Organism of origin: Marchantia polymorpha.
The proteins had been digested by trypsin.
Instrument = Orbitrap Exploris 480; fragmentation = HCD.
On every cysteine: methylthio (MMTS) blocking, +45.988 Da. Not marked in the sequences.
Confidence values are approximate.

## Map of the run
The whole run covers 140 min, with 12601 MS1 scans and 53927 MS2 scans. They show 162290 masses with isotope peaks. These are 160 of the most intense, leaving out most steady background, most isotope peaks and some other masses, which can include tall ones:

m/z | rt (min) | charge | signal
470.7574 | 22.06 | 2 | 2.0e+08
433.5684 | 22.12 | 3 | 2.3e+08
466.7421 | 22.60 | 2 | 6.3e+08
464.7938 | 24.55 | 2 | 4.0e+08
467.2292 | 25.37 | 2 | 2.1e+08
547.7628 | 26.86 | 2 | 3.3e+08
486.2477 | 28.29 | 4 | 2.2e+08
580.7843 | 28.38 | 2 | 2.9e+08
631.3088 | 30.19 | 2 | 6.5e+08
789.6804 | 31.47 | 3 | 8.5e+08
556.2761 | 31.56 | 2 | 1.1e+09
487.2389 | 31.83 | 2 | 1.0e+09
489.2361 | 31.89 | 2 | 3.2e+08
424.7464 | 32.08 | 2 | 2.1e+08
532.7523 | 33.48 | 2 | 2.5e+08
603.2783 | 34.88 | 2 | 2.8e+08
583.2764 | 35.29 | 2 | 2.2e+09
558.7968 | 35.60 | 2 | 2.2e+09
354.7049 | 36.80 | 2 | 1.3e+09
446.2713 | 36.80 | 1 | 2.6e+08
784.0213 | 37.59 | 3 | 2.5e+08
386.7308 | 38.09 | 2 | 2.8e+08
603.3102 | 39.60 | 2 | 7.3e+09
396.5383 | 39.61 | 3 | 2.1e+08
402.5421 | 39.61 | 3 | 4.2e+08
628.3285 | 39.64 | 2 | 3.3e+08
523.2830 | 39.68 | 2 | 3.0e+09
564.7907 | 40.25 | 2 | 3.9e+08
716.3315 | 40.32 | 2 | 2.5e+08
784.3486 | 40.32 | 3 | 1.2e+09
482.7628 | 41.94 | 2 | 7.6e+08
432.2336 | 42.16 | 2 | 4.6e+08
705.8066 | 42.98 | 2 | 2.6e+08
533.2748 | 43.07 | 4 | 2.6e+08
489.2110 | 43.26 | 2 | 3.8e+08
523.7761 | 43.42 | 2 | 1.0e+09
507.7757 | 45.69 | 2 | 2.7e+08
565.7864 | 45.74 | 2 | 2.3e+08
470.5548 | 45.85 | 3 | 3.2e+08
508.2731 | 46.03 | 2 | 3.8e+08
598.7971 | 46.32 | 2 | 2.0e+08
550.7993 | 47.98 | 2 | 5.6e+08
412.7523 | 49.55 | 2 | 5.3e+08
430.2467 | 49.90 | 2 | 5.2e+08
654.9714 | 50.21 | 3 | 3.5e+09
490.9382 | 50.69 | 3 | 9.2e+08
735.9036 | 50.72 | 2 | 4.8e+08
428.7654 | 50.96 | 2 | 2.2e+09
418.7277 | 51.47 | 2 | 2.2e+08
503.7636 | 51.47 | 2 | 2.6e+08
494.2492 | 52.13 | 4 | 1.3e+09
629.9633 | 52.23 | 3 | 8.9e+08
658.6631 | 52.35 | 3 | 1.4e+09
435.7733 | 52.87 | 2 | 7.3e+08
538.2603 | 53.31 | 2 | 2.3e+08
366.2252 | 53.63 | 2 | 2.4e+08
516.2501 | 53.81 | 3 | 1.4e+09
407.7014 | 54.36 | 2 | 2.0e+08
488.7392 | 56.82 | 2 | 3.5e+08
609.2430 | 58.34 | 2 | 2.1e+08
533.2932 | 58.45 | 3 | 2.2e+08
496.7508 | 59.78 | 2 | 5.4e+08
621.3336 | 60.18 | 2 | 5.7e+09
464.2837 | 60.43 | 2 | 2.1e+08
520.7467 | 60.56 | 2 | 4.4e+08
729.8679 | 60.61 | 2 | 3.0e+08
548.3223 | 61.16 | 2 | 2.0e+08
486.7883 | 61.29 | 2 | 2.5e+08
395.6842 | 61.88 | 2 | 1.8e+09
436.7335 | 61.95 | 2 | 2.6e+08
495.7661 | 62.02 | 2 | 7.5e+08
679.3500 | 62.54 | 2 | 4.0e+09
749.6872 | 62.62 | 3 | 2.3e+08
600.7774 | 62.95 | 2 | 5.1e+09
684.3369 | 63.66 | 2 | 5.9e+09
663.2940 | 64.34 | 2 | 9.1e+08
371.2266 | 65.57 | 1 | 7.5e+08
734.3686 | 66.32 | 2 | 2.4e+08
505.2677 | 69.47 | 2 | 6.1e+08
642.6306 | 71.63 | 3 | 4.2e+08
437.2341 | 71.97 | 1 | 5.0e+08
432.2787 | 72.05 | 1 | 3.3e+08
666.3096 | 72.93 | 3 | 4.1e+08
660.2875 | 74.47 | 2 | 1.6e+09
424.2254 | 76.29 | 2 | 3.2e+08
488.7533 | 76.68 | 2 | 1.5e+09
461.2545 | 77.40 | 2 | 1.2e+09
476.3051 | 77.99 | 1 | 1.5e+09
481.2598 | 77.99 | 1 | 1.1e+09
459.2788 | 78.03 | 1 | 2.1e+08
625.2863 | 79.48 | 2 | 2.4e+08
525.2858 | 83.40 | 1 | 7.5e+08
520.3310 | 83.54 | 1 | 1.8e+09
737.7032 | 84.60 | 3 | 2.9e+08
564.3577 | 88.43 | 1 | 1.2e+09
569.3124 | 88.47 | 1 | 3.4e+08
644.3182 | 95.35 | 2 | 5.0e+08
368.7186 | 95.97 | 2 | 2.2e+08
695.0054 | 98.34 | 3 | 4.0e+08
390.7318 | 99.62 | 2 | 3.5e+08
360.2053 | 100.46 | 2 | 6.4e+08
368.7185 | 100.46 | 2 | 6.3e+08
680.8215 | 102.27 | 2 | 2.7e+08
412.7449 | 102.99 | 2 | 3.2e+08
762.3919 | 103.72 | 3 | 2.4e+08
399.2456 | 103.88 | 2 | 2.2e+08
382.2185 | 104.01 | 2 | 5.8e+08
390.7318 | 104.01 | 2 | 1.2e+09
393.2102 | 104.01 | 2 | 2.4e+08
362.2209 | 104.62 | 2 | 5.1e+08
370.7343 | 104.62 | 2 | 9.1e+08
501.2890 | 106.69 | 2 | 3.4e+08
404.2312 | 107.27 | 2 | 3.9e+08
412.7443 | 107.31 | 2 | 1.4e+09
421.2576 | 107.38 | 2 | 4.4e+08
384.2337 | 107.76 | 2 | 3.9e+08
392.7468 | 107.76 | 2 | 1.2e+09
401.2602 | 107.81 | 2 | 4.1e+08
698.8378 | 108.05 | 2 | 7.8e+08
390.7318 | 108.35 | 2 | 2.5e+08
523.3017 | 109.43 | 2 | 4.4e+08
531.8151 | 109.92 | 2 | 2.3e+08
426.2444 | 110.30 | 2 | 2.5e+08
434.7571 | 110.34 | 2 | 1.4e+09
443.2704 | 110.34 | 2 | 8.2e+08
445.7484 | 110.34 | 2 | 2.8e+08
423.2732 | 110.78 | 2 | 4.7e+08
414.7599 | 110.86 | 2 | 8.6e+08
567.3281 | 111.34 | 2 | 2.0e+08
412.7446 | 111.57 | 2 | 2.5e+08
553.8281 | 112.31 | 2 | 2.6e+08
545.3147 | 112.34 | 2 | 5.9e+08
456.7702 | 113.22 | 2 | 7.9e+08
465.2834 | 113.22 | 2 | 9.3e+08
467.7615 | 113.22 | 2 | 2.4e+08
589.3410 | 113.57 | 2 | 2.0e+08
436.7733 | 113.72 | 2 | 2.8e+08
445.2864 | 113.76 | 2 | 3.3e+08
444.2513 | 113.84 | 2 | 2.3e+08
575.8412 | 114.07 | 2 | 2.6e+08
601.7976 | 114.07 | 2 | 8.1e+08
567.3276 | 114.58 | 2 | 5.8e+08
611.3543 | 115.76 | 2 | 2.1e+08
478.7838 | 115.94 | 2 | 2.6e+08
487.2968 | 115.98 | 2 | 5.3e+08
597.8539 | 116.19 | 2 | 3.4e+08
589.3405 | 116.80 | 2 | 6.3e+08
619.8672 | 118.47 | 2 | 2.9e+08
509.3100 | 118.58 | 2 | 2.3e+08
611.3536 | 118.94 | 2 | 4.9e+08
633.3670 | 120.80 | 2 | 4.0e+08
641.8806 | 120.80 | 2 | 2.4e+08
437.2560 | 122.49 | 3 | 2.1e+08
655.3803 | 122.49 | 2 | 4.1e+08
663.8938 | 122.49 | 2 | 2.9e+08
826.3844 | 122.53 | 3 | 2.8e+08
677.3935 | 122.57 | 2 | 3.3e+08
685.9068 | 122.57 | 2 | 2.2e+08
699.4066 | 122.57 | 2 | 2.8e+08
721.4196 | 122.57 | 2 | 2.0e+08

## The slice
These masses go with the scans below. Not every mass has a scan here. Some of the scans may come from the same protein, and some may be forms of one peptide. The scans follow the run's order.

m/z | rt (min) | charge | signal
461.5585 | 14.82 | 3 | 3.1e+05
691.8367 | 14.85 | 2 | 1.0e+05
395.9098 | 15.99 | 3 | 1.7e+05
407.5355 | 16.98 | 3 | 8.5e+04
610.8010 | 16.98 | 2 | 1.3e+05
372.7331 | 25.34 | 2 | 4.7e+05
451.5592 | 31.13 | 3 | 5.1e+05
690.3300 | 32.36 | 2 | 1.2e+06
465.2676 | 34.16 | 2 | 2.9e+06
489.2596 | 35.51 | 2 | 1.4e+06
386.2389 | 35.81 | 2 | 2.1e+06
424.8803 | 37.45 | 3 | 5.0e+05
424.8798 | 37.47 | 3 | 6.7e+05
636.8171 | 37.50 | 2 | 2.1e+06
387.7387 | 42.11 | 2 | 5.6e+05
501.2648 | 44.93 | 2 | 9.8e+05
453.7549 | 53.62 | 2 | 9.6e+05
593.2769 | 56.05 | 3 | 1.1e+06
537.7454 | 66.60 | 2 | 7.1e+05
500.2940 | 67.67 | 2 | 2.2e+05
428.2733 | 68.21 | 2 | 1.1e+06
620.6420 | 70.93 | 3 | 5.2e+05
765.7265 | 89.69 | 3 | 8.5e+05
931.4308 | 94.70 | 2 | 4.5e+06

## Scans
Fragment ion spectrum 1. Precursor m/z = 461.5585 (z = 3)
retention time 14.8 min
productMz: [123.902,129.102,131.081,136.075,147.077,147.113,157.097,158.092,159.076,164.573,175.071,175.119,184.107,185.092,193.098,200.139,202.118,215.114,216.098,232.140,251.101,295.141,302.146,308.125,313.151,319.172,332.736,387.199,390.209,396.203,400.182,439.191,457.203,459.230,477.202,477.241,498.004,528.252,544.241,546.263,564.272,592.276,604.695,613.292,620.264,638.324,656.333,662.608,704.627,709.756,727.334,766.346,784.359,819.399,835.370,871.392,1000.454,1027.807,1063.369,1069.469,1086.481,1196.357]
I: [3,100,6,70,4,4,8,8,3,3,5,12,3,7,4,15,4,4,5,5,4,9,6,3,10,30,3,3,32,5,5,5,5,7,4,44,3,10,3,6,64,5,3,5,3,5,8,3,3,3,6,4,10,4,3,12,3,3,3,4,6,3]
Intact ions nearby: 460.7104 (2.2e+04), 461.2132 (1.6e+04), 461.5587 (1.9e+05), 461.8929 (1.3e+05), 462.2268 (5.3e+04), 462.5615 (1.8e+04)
Interpreted peaks:
int(SA-CO): 131.081
immonium Y: 136.075
int(SS-CO): 147.077
int(PS-CO): 157.097
y1-NH3: 158.092
int(SA): 159.076
int(SS): 175.071
y1: 175.119
int(PS): 185.092
b2: 200.139
y2-NH3: 215.114
int(SQ): 216.098
y2: 232.140
int(YS): 251.101
int(PSQ-H2O): 295.141
y3-NH3: 302.146
int(SGY): 308.125
int(PSQ): 313.151
y3: 319.172
y4: 390.209
int(PSQS): 400.182
int(PSQSG): 457.203
y5-H2O: 459.230
y5: 477.241
y6-H2O: 546.263
y6: 564.272
y12++: 592.276
int(PSQSGY): 620.264
b7-H2O: 638.324
b7: 656.333
y7: 727.334
y8-H2O: 766.346
y8: 784.359
b8: 819.399
y9: 871.392
y11: 1086.481
Suggested sequence: AKPSQSGYSSASGR 98%
Protein: t-SNARE coiled-coil homology domain-containing protein (Mp_7g06700, A0AAF6BWV0)

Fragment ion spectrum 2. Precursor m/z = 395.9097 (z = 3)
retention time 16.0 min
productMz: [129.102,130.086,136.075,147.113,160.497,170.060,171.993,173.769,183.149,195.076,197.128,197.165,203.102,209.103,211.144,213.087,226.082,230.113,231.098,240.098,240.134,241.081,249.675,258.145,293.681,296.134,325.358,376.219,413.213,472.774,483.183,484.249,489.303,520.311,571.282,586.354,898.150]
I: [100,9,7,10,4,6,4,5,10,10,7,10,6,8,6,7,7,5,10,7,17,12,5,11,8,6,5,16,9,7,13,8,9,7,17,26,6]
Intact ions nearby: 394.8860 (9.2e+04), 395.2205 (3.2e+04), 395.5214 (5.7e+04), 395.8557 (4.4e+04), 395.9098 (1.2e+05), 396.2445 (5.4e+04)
Interpreted peaks:
y1-H2O: 129.102
y1-NH3: 130.086
y1: 147.113
y2-NH3: 258.145
y5++: 293.681
y3: 376.219
y8++: 472.774
y4: 489.303
b9++: 520.311
y5: 586.354
Suggested sequence: KLTEKPITQK 90%
Protein: DNA-dependent protein kinase catalytic subunit (AXG93_2415s1380, A0A176VUS1)

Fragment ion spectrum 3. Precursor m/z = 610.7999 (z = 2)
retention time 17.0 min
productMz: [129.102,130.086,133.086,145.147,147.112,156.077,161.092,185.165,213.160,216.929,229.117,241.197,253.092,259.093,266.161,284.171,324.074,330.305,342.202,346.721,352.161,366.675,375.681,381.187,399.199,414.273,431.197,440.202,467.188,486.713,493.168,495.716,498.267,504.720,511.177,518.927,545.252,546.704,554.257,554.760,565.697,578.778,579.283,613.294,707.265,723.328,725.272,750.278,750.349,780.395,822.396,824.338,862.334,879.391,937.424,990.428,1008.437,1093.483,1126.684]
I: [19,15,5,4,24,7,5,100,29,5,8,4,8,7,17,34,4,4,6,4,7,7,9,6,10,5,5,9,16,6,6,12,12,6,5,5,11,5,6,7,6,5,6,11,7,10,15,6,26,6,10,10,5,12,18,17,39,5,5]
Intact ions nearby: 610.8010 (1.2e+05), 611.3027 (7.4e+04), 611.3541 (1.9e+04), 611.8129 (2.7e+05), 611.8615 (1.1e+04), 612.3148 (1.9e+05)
Interpreted peaks:
y1-H2O: 129.102
y1-NH3: 130.086
y1: 147.112
a2: 185.165
b2: 213.160
int(VE): 229.117
int(HD): 253.092
int(EE): 259.093
y2-H2O: 266.161
y2: 284.171
b3: 342.202
int(HDV): 352.161
y6-H2O++: 366.675
y6++: 375.681
y3-H2O: 381.187
y3: 399.199
y7-H2O++: 431.197
y7++: 440.202
int(HDVD): 467.188
y8-H2O++: 495.716
y4: 498.267
y8++: 504.720
int(EEHD): 511.177
y9-H2O++: 545.252
y9++: 554.257
y9++ isotope: 554.760
y5: 613.294
b6: 723.328
y6: 750.349
b7: 822.396
y7: 879.391
b8: 937.424
y8-H2O: 990.428
y8: 1008.437
Suggested sequence: LVEEHDVDHK 99%
Protein: Calponin-homology (CH) domain-containing protein (Mp_1g27470, A0AAF6AUV8)

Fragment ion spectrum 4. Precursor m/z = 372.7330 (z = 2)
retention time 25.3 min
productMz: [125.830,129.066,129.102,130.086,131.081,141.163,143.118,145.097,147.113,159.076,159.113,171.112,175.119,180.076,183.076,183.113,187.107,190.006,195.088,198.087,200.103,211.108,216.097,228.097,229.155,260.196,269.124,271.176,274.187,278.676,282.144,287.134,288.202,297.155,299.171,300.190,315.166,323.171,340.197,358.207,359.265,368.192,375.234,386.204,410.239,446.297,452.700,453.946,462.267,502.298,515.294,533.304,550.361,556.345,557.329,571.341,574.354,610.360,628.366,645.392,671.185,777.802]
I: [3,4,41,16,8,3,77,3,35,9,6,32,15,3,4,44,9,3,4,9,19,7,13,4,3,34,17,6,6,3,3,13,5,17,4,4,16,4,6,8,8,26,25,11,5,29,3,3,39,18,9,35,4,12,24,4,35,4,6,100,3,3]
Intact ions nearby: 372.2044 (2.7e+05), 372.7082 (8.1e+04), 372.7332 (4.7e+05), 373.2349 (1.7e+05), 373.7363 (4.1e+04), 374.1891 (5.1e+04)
Interpreted peaks:
y1-H2O: 129.102
y1-NH3: 130.086
a2: 143.118
y1: 147.113
int(SV-CO): 159.113
b2: 171.112
int(SV): 187.107
int(QS-H2O): 198.087
int(AQ): 200.103
int(QS): 216.097
y2: 260.196
int(AQS-H2O): 269.124
a3: 271.176
y5-H2O++: 278.676
b3-NH3: 282.144
int(AQS): 287.134
int(QSV-H2O): 297.155
b3: 299.171
int(SVI): 300.190
int(QSV): 315.166
a4: 358.207
y3: 359.265
b4-H2O: 368.192
b4: 386.204
y4: 446.297
y5-H2O: 556.345
y5-NH3: 557.329
y5: 574.354
y6-NH3: 628.366
y6: 645.392
Suggested sequence: VAQSVIK 99%
Protein: Uncharacterized protein (AXG93_3818s1270, A0A176VGT0)

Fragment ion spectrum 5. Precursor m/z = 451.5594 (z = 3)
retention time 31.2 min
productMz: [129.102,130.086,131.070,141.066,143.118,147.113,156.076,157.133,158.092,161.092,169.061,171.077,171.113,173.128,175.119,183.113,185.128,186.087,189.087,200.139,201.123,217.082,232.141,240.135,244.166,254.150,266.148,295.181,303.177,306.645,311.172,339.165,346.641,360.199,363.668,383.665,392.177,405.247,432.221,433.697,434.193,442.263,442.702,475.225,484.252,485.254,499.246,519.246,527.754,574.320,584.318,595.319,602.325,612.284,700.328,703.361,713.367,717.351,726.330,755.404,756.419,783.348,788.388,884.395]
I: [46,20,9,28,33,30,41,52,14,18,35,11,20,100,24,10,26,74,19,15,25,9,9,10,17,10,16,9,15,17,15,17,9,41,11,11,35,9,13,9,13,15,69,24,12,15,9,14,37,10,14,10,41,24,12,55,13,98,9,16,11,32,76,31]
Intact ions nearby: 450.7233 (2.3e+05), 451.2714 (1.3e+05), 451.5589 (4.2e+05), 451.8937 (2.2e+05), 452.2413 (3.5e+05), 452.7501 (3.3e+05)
Interpreted peaks:
a2: 158.092
b2-NH3: 169.061
y1: 175.119
b2: 186.087
y2: 232.141
y5++: 306.645
b4-NH3: 339.165
y3: 360.199
y6++: 363.668
y7-NH3++: 383.665
y7++: 392.177
y8-H2O++: 433.697
y8-NH3++: 434.193
y8++: 442.702
y4: 475.225
y9++: 499.246
y10-NH3++: 519.246
y10++: 527.754
y5: 612.284
y6: 726.330
y7: 783.348
y8: 884.395
Suggested sequence: ANLGLTGNHDQGR 99%
Protein: t-SNARE coiled-coil homology domain-containing protein (Mp_7g06700, A0AAF6BWV0)

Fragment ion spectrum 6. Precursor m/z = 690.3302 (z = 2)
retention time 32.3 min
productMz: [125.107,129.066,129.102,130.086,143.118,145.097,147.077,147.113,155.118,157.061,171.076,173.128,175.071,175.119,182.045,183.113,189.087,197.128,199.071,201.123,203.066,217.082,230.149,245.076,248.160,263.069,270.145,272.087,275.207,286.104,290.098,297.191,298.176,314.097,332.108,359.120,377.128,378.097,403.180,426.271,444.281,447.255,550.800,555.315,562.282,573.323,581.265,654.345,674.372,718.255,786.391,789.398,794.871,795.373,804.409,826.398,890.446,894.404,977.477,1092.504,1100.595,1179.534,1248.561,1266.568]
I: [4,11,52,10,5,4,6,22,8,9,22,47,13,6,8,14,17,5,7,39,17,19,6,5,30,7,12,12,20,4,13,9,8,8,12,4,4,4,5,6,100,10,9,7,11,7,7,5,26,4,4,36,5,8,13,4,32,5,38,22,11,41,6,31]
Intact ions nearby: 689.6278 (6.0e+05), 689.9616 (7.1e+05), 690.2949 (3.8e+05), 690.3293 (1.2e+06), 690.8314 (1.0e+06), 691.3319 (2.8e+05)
Interpreted peaks:
y1-H2O: 129.102
y1-NH3: 130.086
int(SS-CO): 147.077
y1: 147.113
int(SS-H2O): 157.061
int(ST-H2O): 171.076
a2: 173.128
int(SS): 175.071
b2-H2O: 183.113
int(ST): 189.087
int(PV): 197.128
int(TD-H2O): 199.071
b2: 201.123
int(SD): 203.066
int(TD): 217.082
y2-H2O: 230.149
y2: 248.160
b3-H2O: 270.145
int(SSD-H2O): 272.087
int(SSD): 290.098
int(PVT): 298.176
int(SSDS): 377.128
b4: 403.180
y4-H2O: 426.271
y4: 444.281
y5-H2O: 555.315
y5: 573.323
y11-H2O++: 581.265
y6: 674.372
y7: 789.398
y8: 890.446
y9: 977.477
y10: 1092.504
y11: 1179.534
y12-H2O: 1248.561
y12: 1266.568
Suggested sequence: LSSDSTDTEPVTK 99%
Protein: MBD domain-containing protein (AXG93_3102s1610, A0A176W8J5)

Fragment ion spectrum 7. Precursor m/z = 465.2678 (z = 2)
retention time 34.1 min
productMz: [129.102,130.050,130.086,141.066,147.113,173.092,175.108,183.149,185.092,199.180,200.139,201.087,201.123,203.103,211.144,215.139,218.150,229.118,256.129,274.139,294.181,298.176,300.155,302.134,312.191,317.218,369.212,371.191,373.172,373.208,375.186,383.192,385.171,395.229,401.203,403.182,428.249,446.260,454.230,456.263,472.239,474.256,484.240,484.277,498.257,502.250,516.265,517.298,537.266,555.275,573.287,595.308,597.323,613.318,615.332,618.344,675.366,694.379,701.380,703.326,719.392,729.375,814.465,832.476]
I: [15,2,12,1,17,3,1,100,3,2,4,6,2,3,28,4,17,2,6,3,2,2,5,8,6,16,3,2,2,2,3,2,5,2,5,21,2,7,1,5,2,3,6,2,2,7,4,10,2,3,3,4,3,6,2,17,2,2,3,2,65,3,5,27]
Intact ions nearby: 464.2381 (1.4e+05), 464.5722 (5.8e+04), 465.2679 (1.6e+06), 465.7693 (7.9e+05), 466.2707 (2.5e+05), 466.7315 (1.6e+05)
Interpreted peaks:
y1-H2O: 129.102
y1-NH3: 130.086
y1: 147.113
int(TA): 173.092
int(TT-CO): 175.108
a2: 183.149
int(TT-H2O): 185.092
y2-H2O: 200.139
int(AE): 201.087
y2-NH3: 201.123
int(TT): 203.103
b2: 211.144
int(LT): 215.139
y2: 218.150
int(EV): 229.118
int(TTA-H2O): 256.129
int(TTA): 274.139
b3-H2O: 294.181
int(AEV): 300.155
int(TAE): 302.134
b3: 312.191
y3: 317.218
int(AEVA): 371.191
b4-H2O: 395.229
int(TAEV): 401.203
int(TTAE): 403.182
y4-H2O: 428.249
y4: 446.260
precursor-H2O++: 456.263
b5: 484.277
y5: 517.298
b6-H2O: 595.308
b6: 613.318
y6: 618.344
b7-H2O: 694.379
y7-H2O: 701.380
y7: 719.392
y8-H2O: 814.465
y8: 832.476
Suggested sequence: PLTTAEVAK 99%
Protein: Calponin-homology (CH) domain-containing protein (Mp_1g27470, A0AAF6AUV8)

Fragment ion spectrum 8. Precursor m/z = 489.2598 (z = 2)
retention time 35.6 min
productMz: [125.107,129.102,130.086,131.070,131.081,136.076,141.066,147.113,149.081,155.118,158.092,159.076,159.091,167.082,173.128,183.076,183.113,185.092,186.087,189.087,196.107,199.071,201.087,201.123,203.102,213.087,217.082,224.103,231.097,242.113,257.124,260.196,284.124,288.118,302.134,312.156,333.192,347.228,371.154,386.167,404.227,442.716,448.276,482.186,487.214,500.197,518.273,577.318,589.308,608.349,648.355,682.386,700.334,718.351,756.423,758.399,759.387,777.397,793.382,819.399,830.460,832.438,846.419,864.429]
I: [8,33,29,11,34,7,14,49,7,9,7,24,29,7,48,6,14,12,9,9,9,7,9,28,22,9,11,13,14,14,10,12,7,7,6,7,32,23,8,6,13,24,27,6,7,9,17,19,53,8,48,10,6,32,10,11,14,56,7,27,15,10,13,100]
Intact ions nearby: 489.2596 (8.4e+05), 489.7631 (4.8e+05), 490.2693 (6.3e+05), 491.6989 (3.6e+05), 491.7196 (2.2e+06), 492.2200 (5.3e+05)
Interpreted peaks:
y1-H2O: 129.102
y1-NH3: 130.086
y1: 147.113
a2: 173.128
int(EA-H2O): 183.076
b2-H2O: 183.113
int(TS): 189.087
int(SE-H2O): 199.071
int(EA): 201.087
b2: 201.123
int(ET-CO): 203.102
int(ET-H2O): 213.087
int(SE): 217.082
int(ET): 231.097
y2: 260.196
int(AET-H2O): 284.124
int(SEA): 288.118
int(AET): 302.134
b3-H2O: 312.156
y3: 347.228
y4: 448.276
y5: 577.318
y6: 648.355
y7-H2O: 759.387
y7: 777.397
y8-H2O: 846.419
y8: 864.429
Suggested sequence: LSEAETSLK 99%
Protein: MBD domain-containing protein (AXG93_3102s1610, A0A176W8J5)

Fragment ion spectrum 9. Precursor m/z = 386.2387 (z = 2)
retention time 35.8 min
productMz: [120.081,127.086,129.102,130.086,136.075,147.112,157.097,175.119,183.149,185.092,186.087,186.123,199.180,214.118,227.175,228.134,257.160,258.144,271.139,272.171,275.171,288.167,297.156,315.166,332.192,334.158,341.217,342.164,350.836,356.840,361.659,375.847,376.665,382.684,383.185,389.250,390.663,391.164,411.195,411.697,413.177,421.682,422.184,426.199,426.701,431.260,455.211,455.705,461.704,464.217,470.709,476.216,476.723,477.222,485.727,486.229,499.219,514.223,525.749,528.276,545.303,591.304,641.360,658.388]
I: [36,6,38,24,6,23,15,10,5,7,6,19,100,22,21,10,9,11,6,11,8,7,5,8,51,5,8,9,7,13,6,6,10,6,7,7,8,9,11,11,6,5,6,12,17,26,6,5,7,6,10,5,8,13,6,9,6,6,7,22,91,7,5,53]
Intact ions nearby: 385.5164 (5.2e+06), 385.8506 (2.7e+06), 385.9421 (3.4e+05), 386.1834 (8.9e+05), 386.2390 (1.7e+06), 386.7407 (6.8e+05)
Interpreted peaks:
y1-H2O: 129.102
y1-NH3: 130.086
y1: 147.112
int(VG): 157.097
int(GQ): 186.087
int(NV-CO): 186.123
a2: 199.180
int(NV): 214.118
b2: 227.175
int(LN): 228.134
y2-H2O: 257.160
y2-NH3: 258.144
int(NVG): 271.139
y2: 275.171
y3-NH3: 315.166
y3: 332.192
b3: 341.217
y4: 431.260
y5-NH3: 528.276
y5: 545.303
y6-NH3: 641.360
y6: 658.388
Suggested sequence: LLNVGQK 95%
Protein: phenylalanine--tRNA ligase (AXG93_4225s1420, A0A176WRT3)

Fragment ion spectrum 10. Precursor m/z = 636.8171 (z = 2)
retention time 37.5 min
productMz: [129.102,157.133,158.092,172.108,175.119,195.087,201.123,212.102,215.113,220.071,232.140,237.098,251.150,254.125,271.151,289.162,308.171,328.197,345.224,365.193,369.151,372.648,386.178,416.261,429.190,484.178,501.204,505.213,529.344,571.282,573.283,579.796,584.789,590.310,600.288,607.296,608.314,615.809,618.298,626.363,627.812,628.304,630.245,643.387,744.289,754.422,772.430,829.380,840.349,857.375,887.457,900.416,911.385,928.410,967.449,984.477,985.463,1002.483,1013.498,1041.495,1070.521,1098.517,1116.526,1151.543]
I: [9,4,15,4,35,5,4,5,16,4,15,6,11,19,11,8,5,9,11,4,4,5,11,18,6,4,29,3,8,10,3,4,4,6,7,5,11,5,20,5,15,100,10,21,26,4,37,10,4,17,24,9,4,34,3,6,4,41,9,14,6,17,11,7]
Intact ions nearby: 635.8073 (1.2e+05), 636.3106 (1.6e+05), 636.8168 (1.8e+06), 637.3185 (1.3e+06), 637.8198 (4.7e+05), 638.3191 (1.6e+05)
Interpreted peaks:
y1-NH3: 158.092
y1: 175.119
y2-NH3: 215.113
y2: 232.140
b2-NH3: 254.125
b2: 271.151
y3-NH3: 328.197
y3: 345.224
b3-NH3: 369.151
b6++: 372.648
b3: 386.178
y4: 416.261
b7++: 429.190
b4-NH3: 484.178
b4: 501.204
y5: 529.344
y10-NH3++: 571.282
y10++: 579.796
y6-NH3: 626.363
precursor-H2O++: 627.812
precursor-NH3++: 628.304
b5: 630.245
y6: 643.387
b6: 744.289
y7-H2O: 754.422
y7: 772.430
a7: 829.380
b7-NH3: 840.349
b7: 857.375
y8: 887.457
a8: 900.416
b8-NH3: 911.385
b8: 928.410
y9-H2O: 984.477
y9-NH3: 985.463
y9: 1002.483
a9: 1013.498
b9: 1041.495
a10: 1070.521
b10: 1098.517
Suggested sequence: NRDDENLALGR 99%
Protein: Sugar phosphate transporter domain-containing protein (AXG93_1881s1440, A0A176W5Q5)

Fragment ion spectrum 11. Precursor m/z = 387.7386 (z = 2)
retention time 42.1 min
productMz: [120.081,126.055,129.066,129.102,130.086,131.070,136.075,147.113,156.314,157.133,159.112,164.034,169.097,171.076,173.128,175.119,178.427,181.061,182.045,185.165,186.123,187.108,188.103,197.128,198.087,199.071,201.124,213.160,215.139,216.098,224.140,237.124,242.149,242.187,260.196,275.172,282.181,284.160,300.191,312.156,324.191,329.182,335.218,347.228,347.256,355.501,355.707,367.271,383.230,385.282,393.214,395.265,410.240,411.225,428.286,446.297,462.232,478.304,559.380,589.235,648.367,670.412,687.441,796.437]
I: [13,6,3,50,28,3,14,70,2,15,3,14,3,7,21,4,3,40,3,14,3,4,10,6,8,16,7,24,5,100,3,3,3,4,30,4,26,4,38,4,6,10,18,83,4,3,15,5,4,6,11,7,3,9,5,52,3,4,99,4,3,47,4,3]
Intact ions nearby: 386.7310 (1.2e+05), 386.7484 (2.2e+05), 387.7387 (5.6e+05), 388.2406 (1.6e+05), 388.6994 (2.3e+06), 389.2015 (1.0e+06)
Interpreted peaks:
y1-H2O: 129.102
y1-NH3: 130.086
y1: 147.113
int(VS-CO): 159.112
int(VS-H2O): 169.097
int(SI-CO): 173.128
int(LV-CO): 185.165
int(VS): 187.108
a2: 188.103
b2-H2O: 198.087
b2-NH3: 199.071
int(SI): 201.124
int(LV): 213.160
y4-NH3++: 215.139
b2: 216.098
int(QL): 242.149
y2-H2O: 242.187
y2: 260.196
int(LVS-H2O): 282.181
int(LVS): 300.191
b3-NH3: 312.156
b3: 329.182
y6-H2O++: 335.218
y3: 347.228
b4-H2O: 410.240
b4-NH3: 411.225
y4-H2O: 428.286
y4: 446.297
y5: 559.380
y6-NH3: 670.412
y6: 687.441
Suggested sequence: SQLVSIK 99%
Protein: phenylalanine--tRNA ligase (AXG93_4225s1420, A0A176WRT3)

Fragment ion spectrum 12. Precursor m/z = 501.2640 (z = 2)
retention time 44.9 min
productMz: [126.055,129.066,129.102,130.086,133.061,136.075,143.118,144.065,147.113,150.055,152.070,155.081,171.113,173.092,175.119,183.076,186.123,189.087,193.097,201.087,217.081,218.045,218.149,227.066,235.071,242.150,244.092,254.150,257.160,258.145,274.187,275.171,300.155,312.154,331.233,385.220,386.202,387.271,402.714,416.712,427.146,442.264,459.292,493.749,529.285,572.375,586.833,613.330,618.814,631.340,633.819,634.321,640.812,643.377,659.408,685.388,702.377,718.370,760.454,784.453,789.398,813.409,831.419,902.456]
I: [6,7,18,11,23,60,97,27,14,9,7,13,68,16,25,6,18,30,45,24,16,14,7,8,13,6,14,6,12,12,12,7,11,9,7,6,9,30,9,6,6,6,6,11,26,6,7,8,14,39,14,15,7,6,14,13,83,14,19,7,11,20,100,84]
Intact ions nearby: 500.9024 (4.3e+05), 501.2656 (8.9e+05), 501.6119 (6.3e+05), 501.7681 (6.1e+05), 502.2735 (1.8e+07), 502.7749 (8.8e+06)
Interpreted peaks:
a2: 143.118
b2: 171.113
int(AE-CO): 173.092
y1: 175.119
int(AE-H2O): 183.076
int(AE): 201.087
y2-NH3: 257.160
y2: 274.187
b3: 300.155
y3: 387.271
y5-H2O: 613.330
y5: 631.340
y6: 702.377
y7-H2O: 813.409
y7: 831.419
y8: 902.456
Suggested sequence: VAEAEDIVR 95%
Protein: phenylalanine--tRNA ligase (AXG93_4225s1420, A0A176WRT3)

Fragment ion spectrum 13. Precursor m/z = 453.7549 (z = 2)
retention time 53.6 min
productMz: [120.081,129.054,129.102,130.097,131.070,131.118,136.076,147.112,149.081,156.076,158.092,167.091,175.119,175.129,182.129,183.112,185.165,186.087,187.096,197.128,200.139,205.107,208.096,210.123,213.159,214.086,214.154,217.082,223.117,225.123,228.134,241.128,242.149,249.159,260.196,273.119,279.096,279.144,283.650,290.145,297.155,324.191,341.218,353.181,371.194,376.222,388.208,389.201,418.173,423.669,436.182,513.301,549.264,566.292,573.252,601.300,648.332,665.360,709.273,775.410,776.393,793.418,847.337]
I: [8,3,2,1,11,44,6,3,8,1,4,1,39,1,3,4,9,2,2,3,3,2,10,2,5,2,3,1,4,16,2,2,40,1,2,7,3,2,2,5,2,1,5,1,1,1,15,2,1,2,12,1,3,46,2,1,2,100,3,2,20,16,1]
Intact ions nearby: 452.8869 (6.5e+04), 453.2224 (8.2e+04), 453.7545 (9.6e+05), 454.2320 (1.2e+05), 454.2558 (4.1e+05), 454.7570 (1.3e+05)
Interpreted peaks:
immonium Y: 136.076
y1-NH3: 158.092
y1: 175.119
int(VI-CO): 185.165
int(QV-CO): 200.139
int(VI): 213.159
a2: 214.154
b2-NH3: 225.123
int(QV): 228.134
b2: 242.149
y2-NH3: 273.119
int(YD): 279.096
y4++: 283.650
y2: 290.145
b3-NH3: 324.191
b3: 341.218
int(VIY): 376.222
y6-H2O++: 388.208
y3-NH3: 436.182
y4-NH3: 549.264
y4: 566.292
y5-NH3: 648.332
y5: 665.360
y6-H2O: 775.410
y6-NH3: 776.393
y6: 793.418
Suggested sequence: LQVIYDR 80%
Protein: Uncharacterized protein (AXG93_3818s1270, A0A176VGT0), if the peptide is right

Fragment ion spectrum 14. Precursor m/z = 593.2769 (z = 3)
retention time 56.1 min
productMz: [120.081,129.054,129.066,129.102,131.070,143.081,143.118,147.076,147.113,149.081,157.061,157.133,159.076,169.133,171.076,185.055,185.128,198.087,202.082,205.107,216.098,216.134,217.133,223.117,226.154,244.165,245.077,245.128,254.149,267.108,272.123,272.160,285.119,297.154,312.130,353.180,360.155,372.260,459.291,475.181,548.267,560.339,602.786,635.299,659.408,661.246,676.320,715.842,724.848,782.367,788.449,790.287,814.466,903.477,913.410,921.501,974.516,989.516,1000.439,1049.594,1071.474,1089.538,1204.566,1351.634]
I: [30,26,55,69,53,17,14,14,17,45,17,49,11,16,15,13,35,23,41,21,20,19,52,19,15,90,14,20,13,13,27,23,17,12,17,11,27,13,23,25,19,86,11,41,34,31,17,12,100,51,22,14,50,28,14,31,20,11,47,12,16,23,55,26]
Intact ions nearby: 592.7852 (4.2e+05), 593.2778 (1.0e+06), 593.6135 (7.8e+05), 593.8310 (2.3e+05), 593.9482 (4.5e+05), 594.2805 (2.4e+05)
Interpreted peaks:
immonium F: 120.081
b2: 129.066
y1-H2O: 129.102
y1: 147.113
int(AS): 159.076
b3-H2O: 198.087
int(SN): 202.082
b3: 216.098
int(SK): 216.134
int(PF-CO): 217.133
y2-H2O: 226.154
y2: 244.165
int(DE): 245.077
int(PF): 245.128
y5-NH3++: 272.160
b4-H2O: 312.130
int(PFD): 360.155
y3: 372.260
y4: 459.291
int(PFDD): 475.181
y5: 560.339
y11++: 602.786
y6: 659.408
int(PFDDAD): 661.246
y12++: 676.320
y13-H2O++: 715.842
y13++: 724.848
y7: 788.449
y8: 903.477
y9: 974.516
y10: 1089.538
y11: 1204.566
y12: 1351.634
Suggested sequence: GASNPFDDADEVTSKPK 99%
Protein: t-SNARE coiled-coil homology domain-containing protein (Mp_7g06700, A0AAF6BWV0)

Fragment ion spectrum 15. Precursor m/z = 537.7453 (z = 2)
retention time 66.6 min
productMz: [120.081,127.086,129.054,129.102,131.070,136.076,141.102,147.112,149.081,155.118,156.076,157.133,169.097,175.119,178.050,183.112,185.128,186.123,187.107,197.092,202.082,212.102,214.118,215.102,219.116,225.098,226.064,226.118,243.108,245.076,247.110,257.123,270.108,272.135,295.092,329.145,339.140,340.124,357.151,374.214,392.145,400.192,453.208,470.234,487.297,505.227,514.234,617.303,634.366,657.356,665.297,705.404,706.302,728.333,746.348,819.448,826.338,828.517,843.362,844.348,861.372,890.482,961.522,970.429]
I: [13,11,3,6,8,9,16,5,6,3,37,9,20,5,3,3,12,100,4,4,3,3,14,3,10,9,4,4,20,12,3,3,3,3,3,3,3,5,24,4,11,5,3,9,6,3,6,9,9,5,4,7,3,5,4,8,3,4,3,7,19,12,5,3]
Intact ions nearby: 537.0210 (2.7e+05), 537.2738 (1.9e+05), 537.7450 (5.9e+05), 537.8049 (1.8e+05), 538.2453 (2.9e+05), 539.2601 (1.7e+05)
Interpreted peaks:
immonium F: 120.081
y1: 156.076
a2: 186.123
int(VD-CO): 187.107
b2-NH3: 197.092
int(NS): 202.082
b2: 214.118
int(VD): 215.102
y2-H2O: 225.098
y2: 243.108
int(DE): 245.076
b3: 329.145
y3-H2O: 339.140
y3-NH3: 340.124
y3: 357.151
int(DEF): 392.145
y4-NH3: 453.208
y4: 470.234
int(DEFL): 505.227
y5: 617.303
y6-H2O: 728.333
y6: 746.348
y7-H2O: 843.362
y7-NH3: 844.348
y7: 861.372
Suggested sequence: NVDEFLNSH 99%
Protein: Uncharacterized protein (AXG93_3818s1270, A0A176VGT0)

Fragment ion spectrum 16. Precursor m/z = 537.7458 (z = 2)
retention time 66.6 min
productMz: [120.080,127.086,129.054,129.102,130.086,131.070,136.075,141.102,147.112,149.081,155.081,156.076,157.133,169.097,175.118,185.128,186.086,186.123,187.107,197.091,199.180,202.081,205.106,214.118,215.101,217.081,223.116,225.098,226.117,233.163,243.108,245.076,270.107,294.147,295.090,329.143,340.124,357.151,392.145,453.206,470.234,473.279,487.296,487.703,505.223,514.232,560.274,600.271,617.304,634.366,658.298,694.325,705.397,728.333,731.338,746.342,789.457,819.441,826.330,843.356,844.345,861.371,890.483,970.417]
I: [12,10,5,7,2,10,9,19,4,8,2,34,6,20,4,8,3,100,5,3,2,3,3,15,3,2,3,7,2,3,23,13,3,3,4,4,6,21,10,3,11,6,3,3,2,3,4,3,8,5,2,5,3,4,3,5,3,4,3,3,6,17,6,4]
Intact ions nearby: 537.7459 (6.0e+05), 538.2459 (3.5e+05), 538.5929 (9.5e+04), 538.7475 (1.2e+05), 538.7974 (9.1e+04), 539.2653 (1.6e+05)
The same precursor as scan 15 and at about the same time. Shared peaks include scan 15's b3, y1, y2, y3, y4, y5, y6 and y7.
Interpreted peaks:
immonium F: 120.080
y1: 156.076
a2: 186.123
int(VD-CO): 187.107
b2-NH3: 197.091
int(NS): 202.081
b2: 214.118
int(VD): 215.101
int(DE-CO): 217.081
y2-H2O: 225.098
y2: 243.108
int(DE): 245.076
b3: 329.143
y3-NH3: 340.124
y3: 357.151
int(DEF): 392.145
y4-NH3: 453.206
y4: 470.234
y5-NH3: 600.271
y5: 617.304
y6-H2O: 728.333
y6: 746.342
y7-H2O: 843.356
y7-NH3: 844.345
y7: 861.371
Suggested sequence: NVDEFLNSH 99%
Protein: Uncharacterized protein (AXG93_3818s1270, A0A176VGT0)

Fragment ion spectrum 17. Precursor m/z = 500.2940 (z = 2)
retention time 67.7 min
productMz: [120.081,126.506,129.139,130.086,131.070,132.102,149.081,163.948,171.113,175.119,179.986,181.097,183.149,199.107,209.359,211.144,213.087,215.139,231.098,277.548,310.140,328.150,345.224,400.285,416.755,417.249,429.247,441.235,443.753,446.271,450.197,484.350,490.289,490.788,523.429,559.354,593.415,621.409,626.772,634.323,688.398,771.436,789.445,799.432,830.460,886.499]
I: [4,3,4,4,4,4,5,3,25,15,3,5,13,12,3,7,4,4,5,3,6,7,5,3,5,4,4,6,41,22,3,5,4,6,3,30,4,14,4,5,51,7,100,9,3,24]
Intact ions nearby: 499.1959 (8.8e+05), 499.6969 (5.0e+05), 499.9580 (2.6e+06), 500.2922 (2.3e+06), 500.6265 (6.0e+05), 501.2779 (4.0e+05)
Interpreted peaks:
int(GL): 171.113
y1: 175.119
int(PT-H2O): 181.097
a2: 183.149
int(PT): 199.107
b2: 211.144
int(TE-H2O): 213.087
int(IT): 215.139
int(TE): 231.098
int(PTE-H2O): 310.140
int(PTE): 328.150
y3: 345.224
y4-NH3: 429.247
b4: 441.235
y8++: 443.753
y4: 446.271
y5: 559.354
y6: 688.398
y7-H2O: 771.436
y7: 789.445
y8: 886.499
Suggested sequence: LPTEITGLR 99%
Protein: Uncharacterized protein (AXG93_3818s1270, A0A176VGT0)

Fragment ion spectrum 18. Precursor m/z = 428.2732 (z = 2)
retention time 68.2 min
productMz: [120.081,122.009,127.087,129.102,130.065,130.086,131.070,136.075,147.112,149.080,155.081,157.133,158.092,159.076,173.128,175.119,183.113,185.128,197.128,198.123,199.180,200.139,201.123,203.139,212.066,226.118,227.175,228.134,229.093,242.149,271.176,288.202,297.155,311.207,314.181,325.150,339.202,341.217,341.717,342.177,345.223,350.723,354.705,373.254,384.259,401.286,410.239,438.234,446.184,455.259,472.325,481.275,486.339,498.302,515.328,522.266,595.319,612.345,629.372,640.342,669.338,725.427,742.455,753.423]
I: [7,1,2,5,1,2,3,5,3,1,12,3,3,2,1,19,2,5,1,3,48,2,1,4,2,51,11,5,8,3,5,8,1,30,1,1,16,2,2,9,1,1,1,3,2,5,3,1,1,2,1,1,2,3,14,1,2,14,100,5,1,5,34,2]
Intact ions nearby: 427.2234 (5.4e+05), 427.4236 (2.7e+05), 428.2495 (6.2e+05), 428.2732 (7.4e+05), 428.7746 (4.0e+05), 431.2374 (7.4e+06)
Interpreted peaks:
y1-NH3: 158.092
y1: 175.119
a2: 199.180
int(LN-CO): 200.139
b2: 227.175
int(LN): 228.134
int(NN): 229.093
y2-NH3: 271.176
y2: 288.202
b3: 341.217
int(LNN): 342.177
y3-NH3: 384.259
y3: 401.286
b4-NH3: 438.234
b4: 455.259
y4-NH3: 498.302
y4: 515.328
y5-NH3: 612.345
y5: 629.372
y6-NH3: 725.427
y6: 742.455
Suggested sequence: LLNNILR 80%; else LLNNLLR 15%
Mass alone cannot separate the I and L versions.
Protein: Uncharacterized protein (AXG93_3818s1270, A0A176VGT0)

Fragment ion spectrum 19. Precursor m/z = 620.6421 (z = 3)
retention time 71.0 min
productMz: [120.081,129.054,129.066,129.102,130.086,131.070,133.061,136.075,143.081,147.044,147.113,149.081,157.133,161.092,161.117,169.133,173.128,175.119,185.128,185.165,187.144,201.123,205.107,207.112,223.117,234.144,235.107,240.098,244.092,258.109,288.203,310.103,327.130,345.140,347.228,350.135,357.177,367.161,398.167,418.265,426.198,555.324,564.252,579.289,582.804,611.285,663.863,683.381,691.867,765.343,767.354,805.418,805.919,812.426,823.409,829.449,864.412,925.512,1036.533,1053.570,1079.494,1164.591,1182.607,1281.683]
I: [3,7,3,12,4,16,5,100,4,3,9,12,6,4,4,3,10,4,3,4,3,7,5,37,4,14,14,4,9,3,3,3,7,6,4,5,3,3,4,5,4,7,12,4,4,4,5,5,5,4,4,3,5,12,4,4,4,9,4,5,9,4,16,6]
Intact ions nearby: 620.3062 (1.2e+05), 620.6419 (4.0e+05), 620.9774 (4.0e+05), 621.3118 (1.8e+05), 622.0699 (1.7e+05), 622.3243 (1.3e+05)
Interpreted peaks:
y1-H2O: 129.102
y1-NH3: 130.086
immonium Y: 136.075
y1: 147.113
int(AI-CO): 157.133
int(AI): 185.128
y4-NH3++: 201.123
a2: 207.112
y2: 234.144
b2: 235.107
int(EQ-H2O): 240.098
int(DQ): 244.092
int(EQ): 258.109
int(DQT-H2O): 327.130
int(DQT): 345.140
y3: 347.228
b3: 350.135
int(VEQ): 357.177
y4: 418.265
y5: 555.324
y10-H2O++: 582.804
y6: 683.381
y12++: 691.867
y7: 812.426
y8: 925.512
y9-NH3: 1036.533
y9: 1053.570
y10-H2O: 1164.591
y10: 1182.607
y11: 1281.683
Suggested sequence: YADQTVEQLEQHAISK 99%
Protein: t-SNARE coiled-coil homology domain-containing protein (Mp_7g06700, A0AAF6BWV0)

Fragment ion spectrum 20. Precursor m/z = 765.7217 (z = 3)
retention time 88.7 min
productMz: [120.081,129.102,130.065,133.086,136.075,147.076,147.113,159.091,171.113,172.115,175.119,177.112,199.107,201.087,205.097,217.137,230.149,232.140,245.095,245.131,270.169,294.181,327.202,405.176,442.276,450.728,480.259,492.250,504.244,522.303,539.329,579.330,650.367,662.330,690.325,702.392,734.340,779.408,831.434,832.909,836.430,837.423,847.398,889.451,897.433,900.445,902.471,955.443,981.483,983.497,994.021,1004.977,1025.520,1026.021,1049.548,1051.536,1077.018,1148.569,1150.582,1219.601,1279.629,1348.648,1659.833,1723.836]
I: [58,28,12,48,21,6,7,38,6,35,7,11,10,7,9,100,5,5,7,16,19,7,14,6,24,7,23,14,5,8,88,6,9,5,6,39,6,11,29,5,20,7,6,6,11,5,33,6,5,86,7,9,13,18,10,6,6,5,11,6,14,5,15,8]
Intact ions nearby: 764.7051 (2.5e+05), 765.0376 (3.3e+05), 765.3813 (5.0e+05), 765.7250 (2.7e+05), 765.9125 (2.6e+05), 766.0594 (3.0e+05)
Interpreted peaks: no ion series assigned
Suggested sequence: none found

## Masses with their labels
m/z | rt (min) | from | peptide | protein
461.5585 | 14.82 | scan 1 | AKPSQSGYSSASGR | t-SNARE coiled-coil homology domain-containing protein (A0AAF6BWV0)
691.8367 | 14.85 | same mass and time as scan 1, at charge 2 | AKPSQSGYSSASGR | t-SNARE coiled-coil homology domain-containing protein (A0AAF6BWV0)
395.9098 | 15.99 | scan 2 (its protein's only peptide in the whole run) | KLTEKPITQK | DNA-dependent protein kinase catalytic subunit (A0A176VUS1) (rests on one peptide)
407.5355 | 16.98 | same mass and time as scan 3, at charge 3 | LVEEHDVDHK | Calponin-homology (CH) domain-containing protein (A0AAF6AUV8)
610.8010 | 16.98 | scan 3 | LVEEHDVDHK | Calponin-homology (CH) domain-containing protein (A0AAF6AUV8)
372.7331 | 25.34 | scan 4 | VAQSVIK | Uncharacterized protein (A0A176VGT0)
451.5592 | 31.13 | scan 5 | ANLGLTGNHDQGR | t-SNARE coiled-coil homology domain-containing protein (A0AAF6BWV0)
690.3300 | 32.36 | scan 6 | LSSDSTDTEPVTK | MBD domain-containing protein (A0A176W8J5)
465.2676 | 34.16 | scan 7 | PLTTAEVAK | Calponin-homology (CH) domain-containing protein (A0AAF6AUV8)
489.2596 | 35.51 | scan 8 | LSEAETSLK | MBD domain-containing protein (A0A176W8J5)
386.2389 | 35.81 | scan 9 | LLNVGQK | phenylalanine--tRNA ligase (A0A176WRT3)
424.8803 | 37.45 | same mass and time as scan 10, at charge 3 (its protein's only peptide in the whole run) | NRDDENLALGR | Sugar phosphate transporter domain-containing protein (A0A176W5Q5) (rests on one peptide)
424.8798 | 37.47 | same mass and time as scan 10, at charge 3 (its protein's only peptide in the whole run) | NRDDENLALGR | Sugar phosphate transporter domain-containing protein (A0A176W5Q5) (rests on one peptide)
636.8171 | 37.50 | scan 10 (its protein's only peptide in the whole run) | NRDDENLALGR | Sugar phosphate transporter domain-containing protein (A0A176W5Q5) (rests on one peptide)
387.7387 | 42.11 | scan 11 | SQLVSIK | phenylalanine--tRNA ligase (A0A176WRT3)
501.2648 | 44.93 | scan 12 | VAEAEDIVR | phenylalanine--tRNA ligase (A0A176WRT3)
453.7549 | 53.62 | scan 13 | LQVIYDR (uncertain) | Uncharacterized protein (A0A176VGT0), if the peptide is right
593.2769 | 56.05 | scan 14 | GASNPFDDADEVTSKPK | t-SNARE coiled-coil homology domain-containing protein (A0AAF6BWV0)
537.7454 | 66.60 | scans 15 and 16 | NVDEFLNSH | Uncharacterized protein (A0A176VGT0)
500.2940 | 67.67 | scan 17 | LPTEITGLR | Uncharacterized protein (A0A176VGT0)
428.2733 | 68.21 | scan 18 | LLNNILR (I or L uncertain) | Uncharacterized protein (A0A176VGT0)
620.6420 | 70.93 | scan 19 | YADQTVEQLEQHAISK | t-SNARE coiled-coil homology domain-containing protein (A0AAF6BWV0)
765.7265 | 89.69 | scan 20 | unassigned | -
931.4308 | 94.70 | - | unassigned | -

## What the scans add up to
- Scans 1, 5, 14 and 19: 4 peptides of t-SNARE coiled-coil homology domain-containing protein (Mp_7g06700, A0AAF6BWV0). These scans cover residues 101-131, 248-263 and 362-374 of its 455 residues.
- Scans 3 and 7: 2 peptides of Calponin-homology (CH) domain-containing protein (Mp_1g27470, A0AAF6AUV8). These scans cover residues 58-76 of its 702 residues.
- Scans 4, 15, 16, 17 and 18: 4 peptides of Uncharacterized protein (AXG93_3818s1270, A0A176VGT0). These scans cover residues 9-15, 107-115, 284-290 and 1019-1027 of its 1081 residues. Scan 13 may belong here too.
- Scans 6 and 8: 2 peptides of MBD domain-containing protein (AXG93_3102s1610, A0A176W8J5). These scans cover residues 96-108 and 293-301 of its 840 residues.
- Scans 9, 11 and 12: 3 peptides of phenylalanine--tRNA ligase (AXG93_4225s1420, A0A176WRT3). These scans cover residues 172-178 and 197-212 of its 562 residues.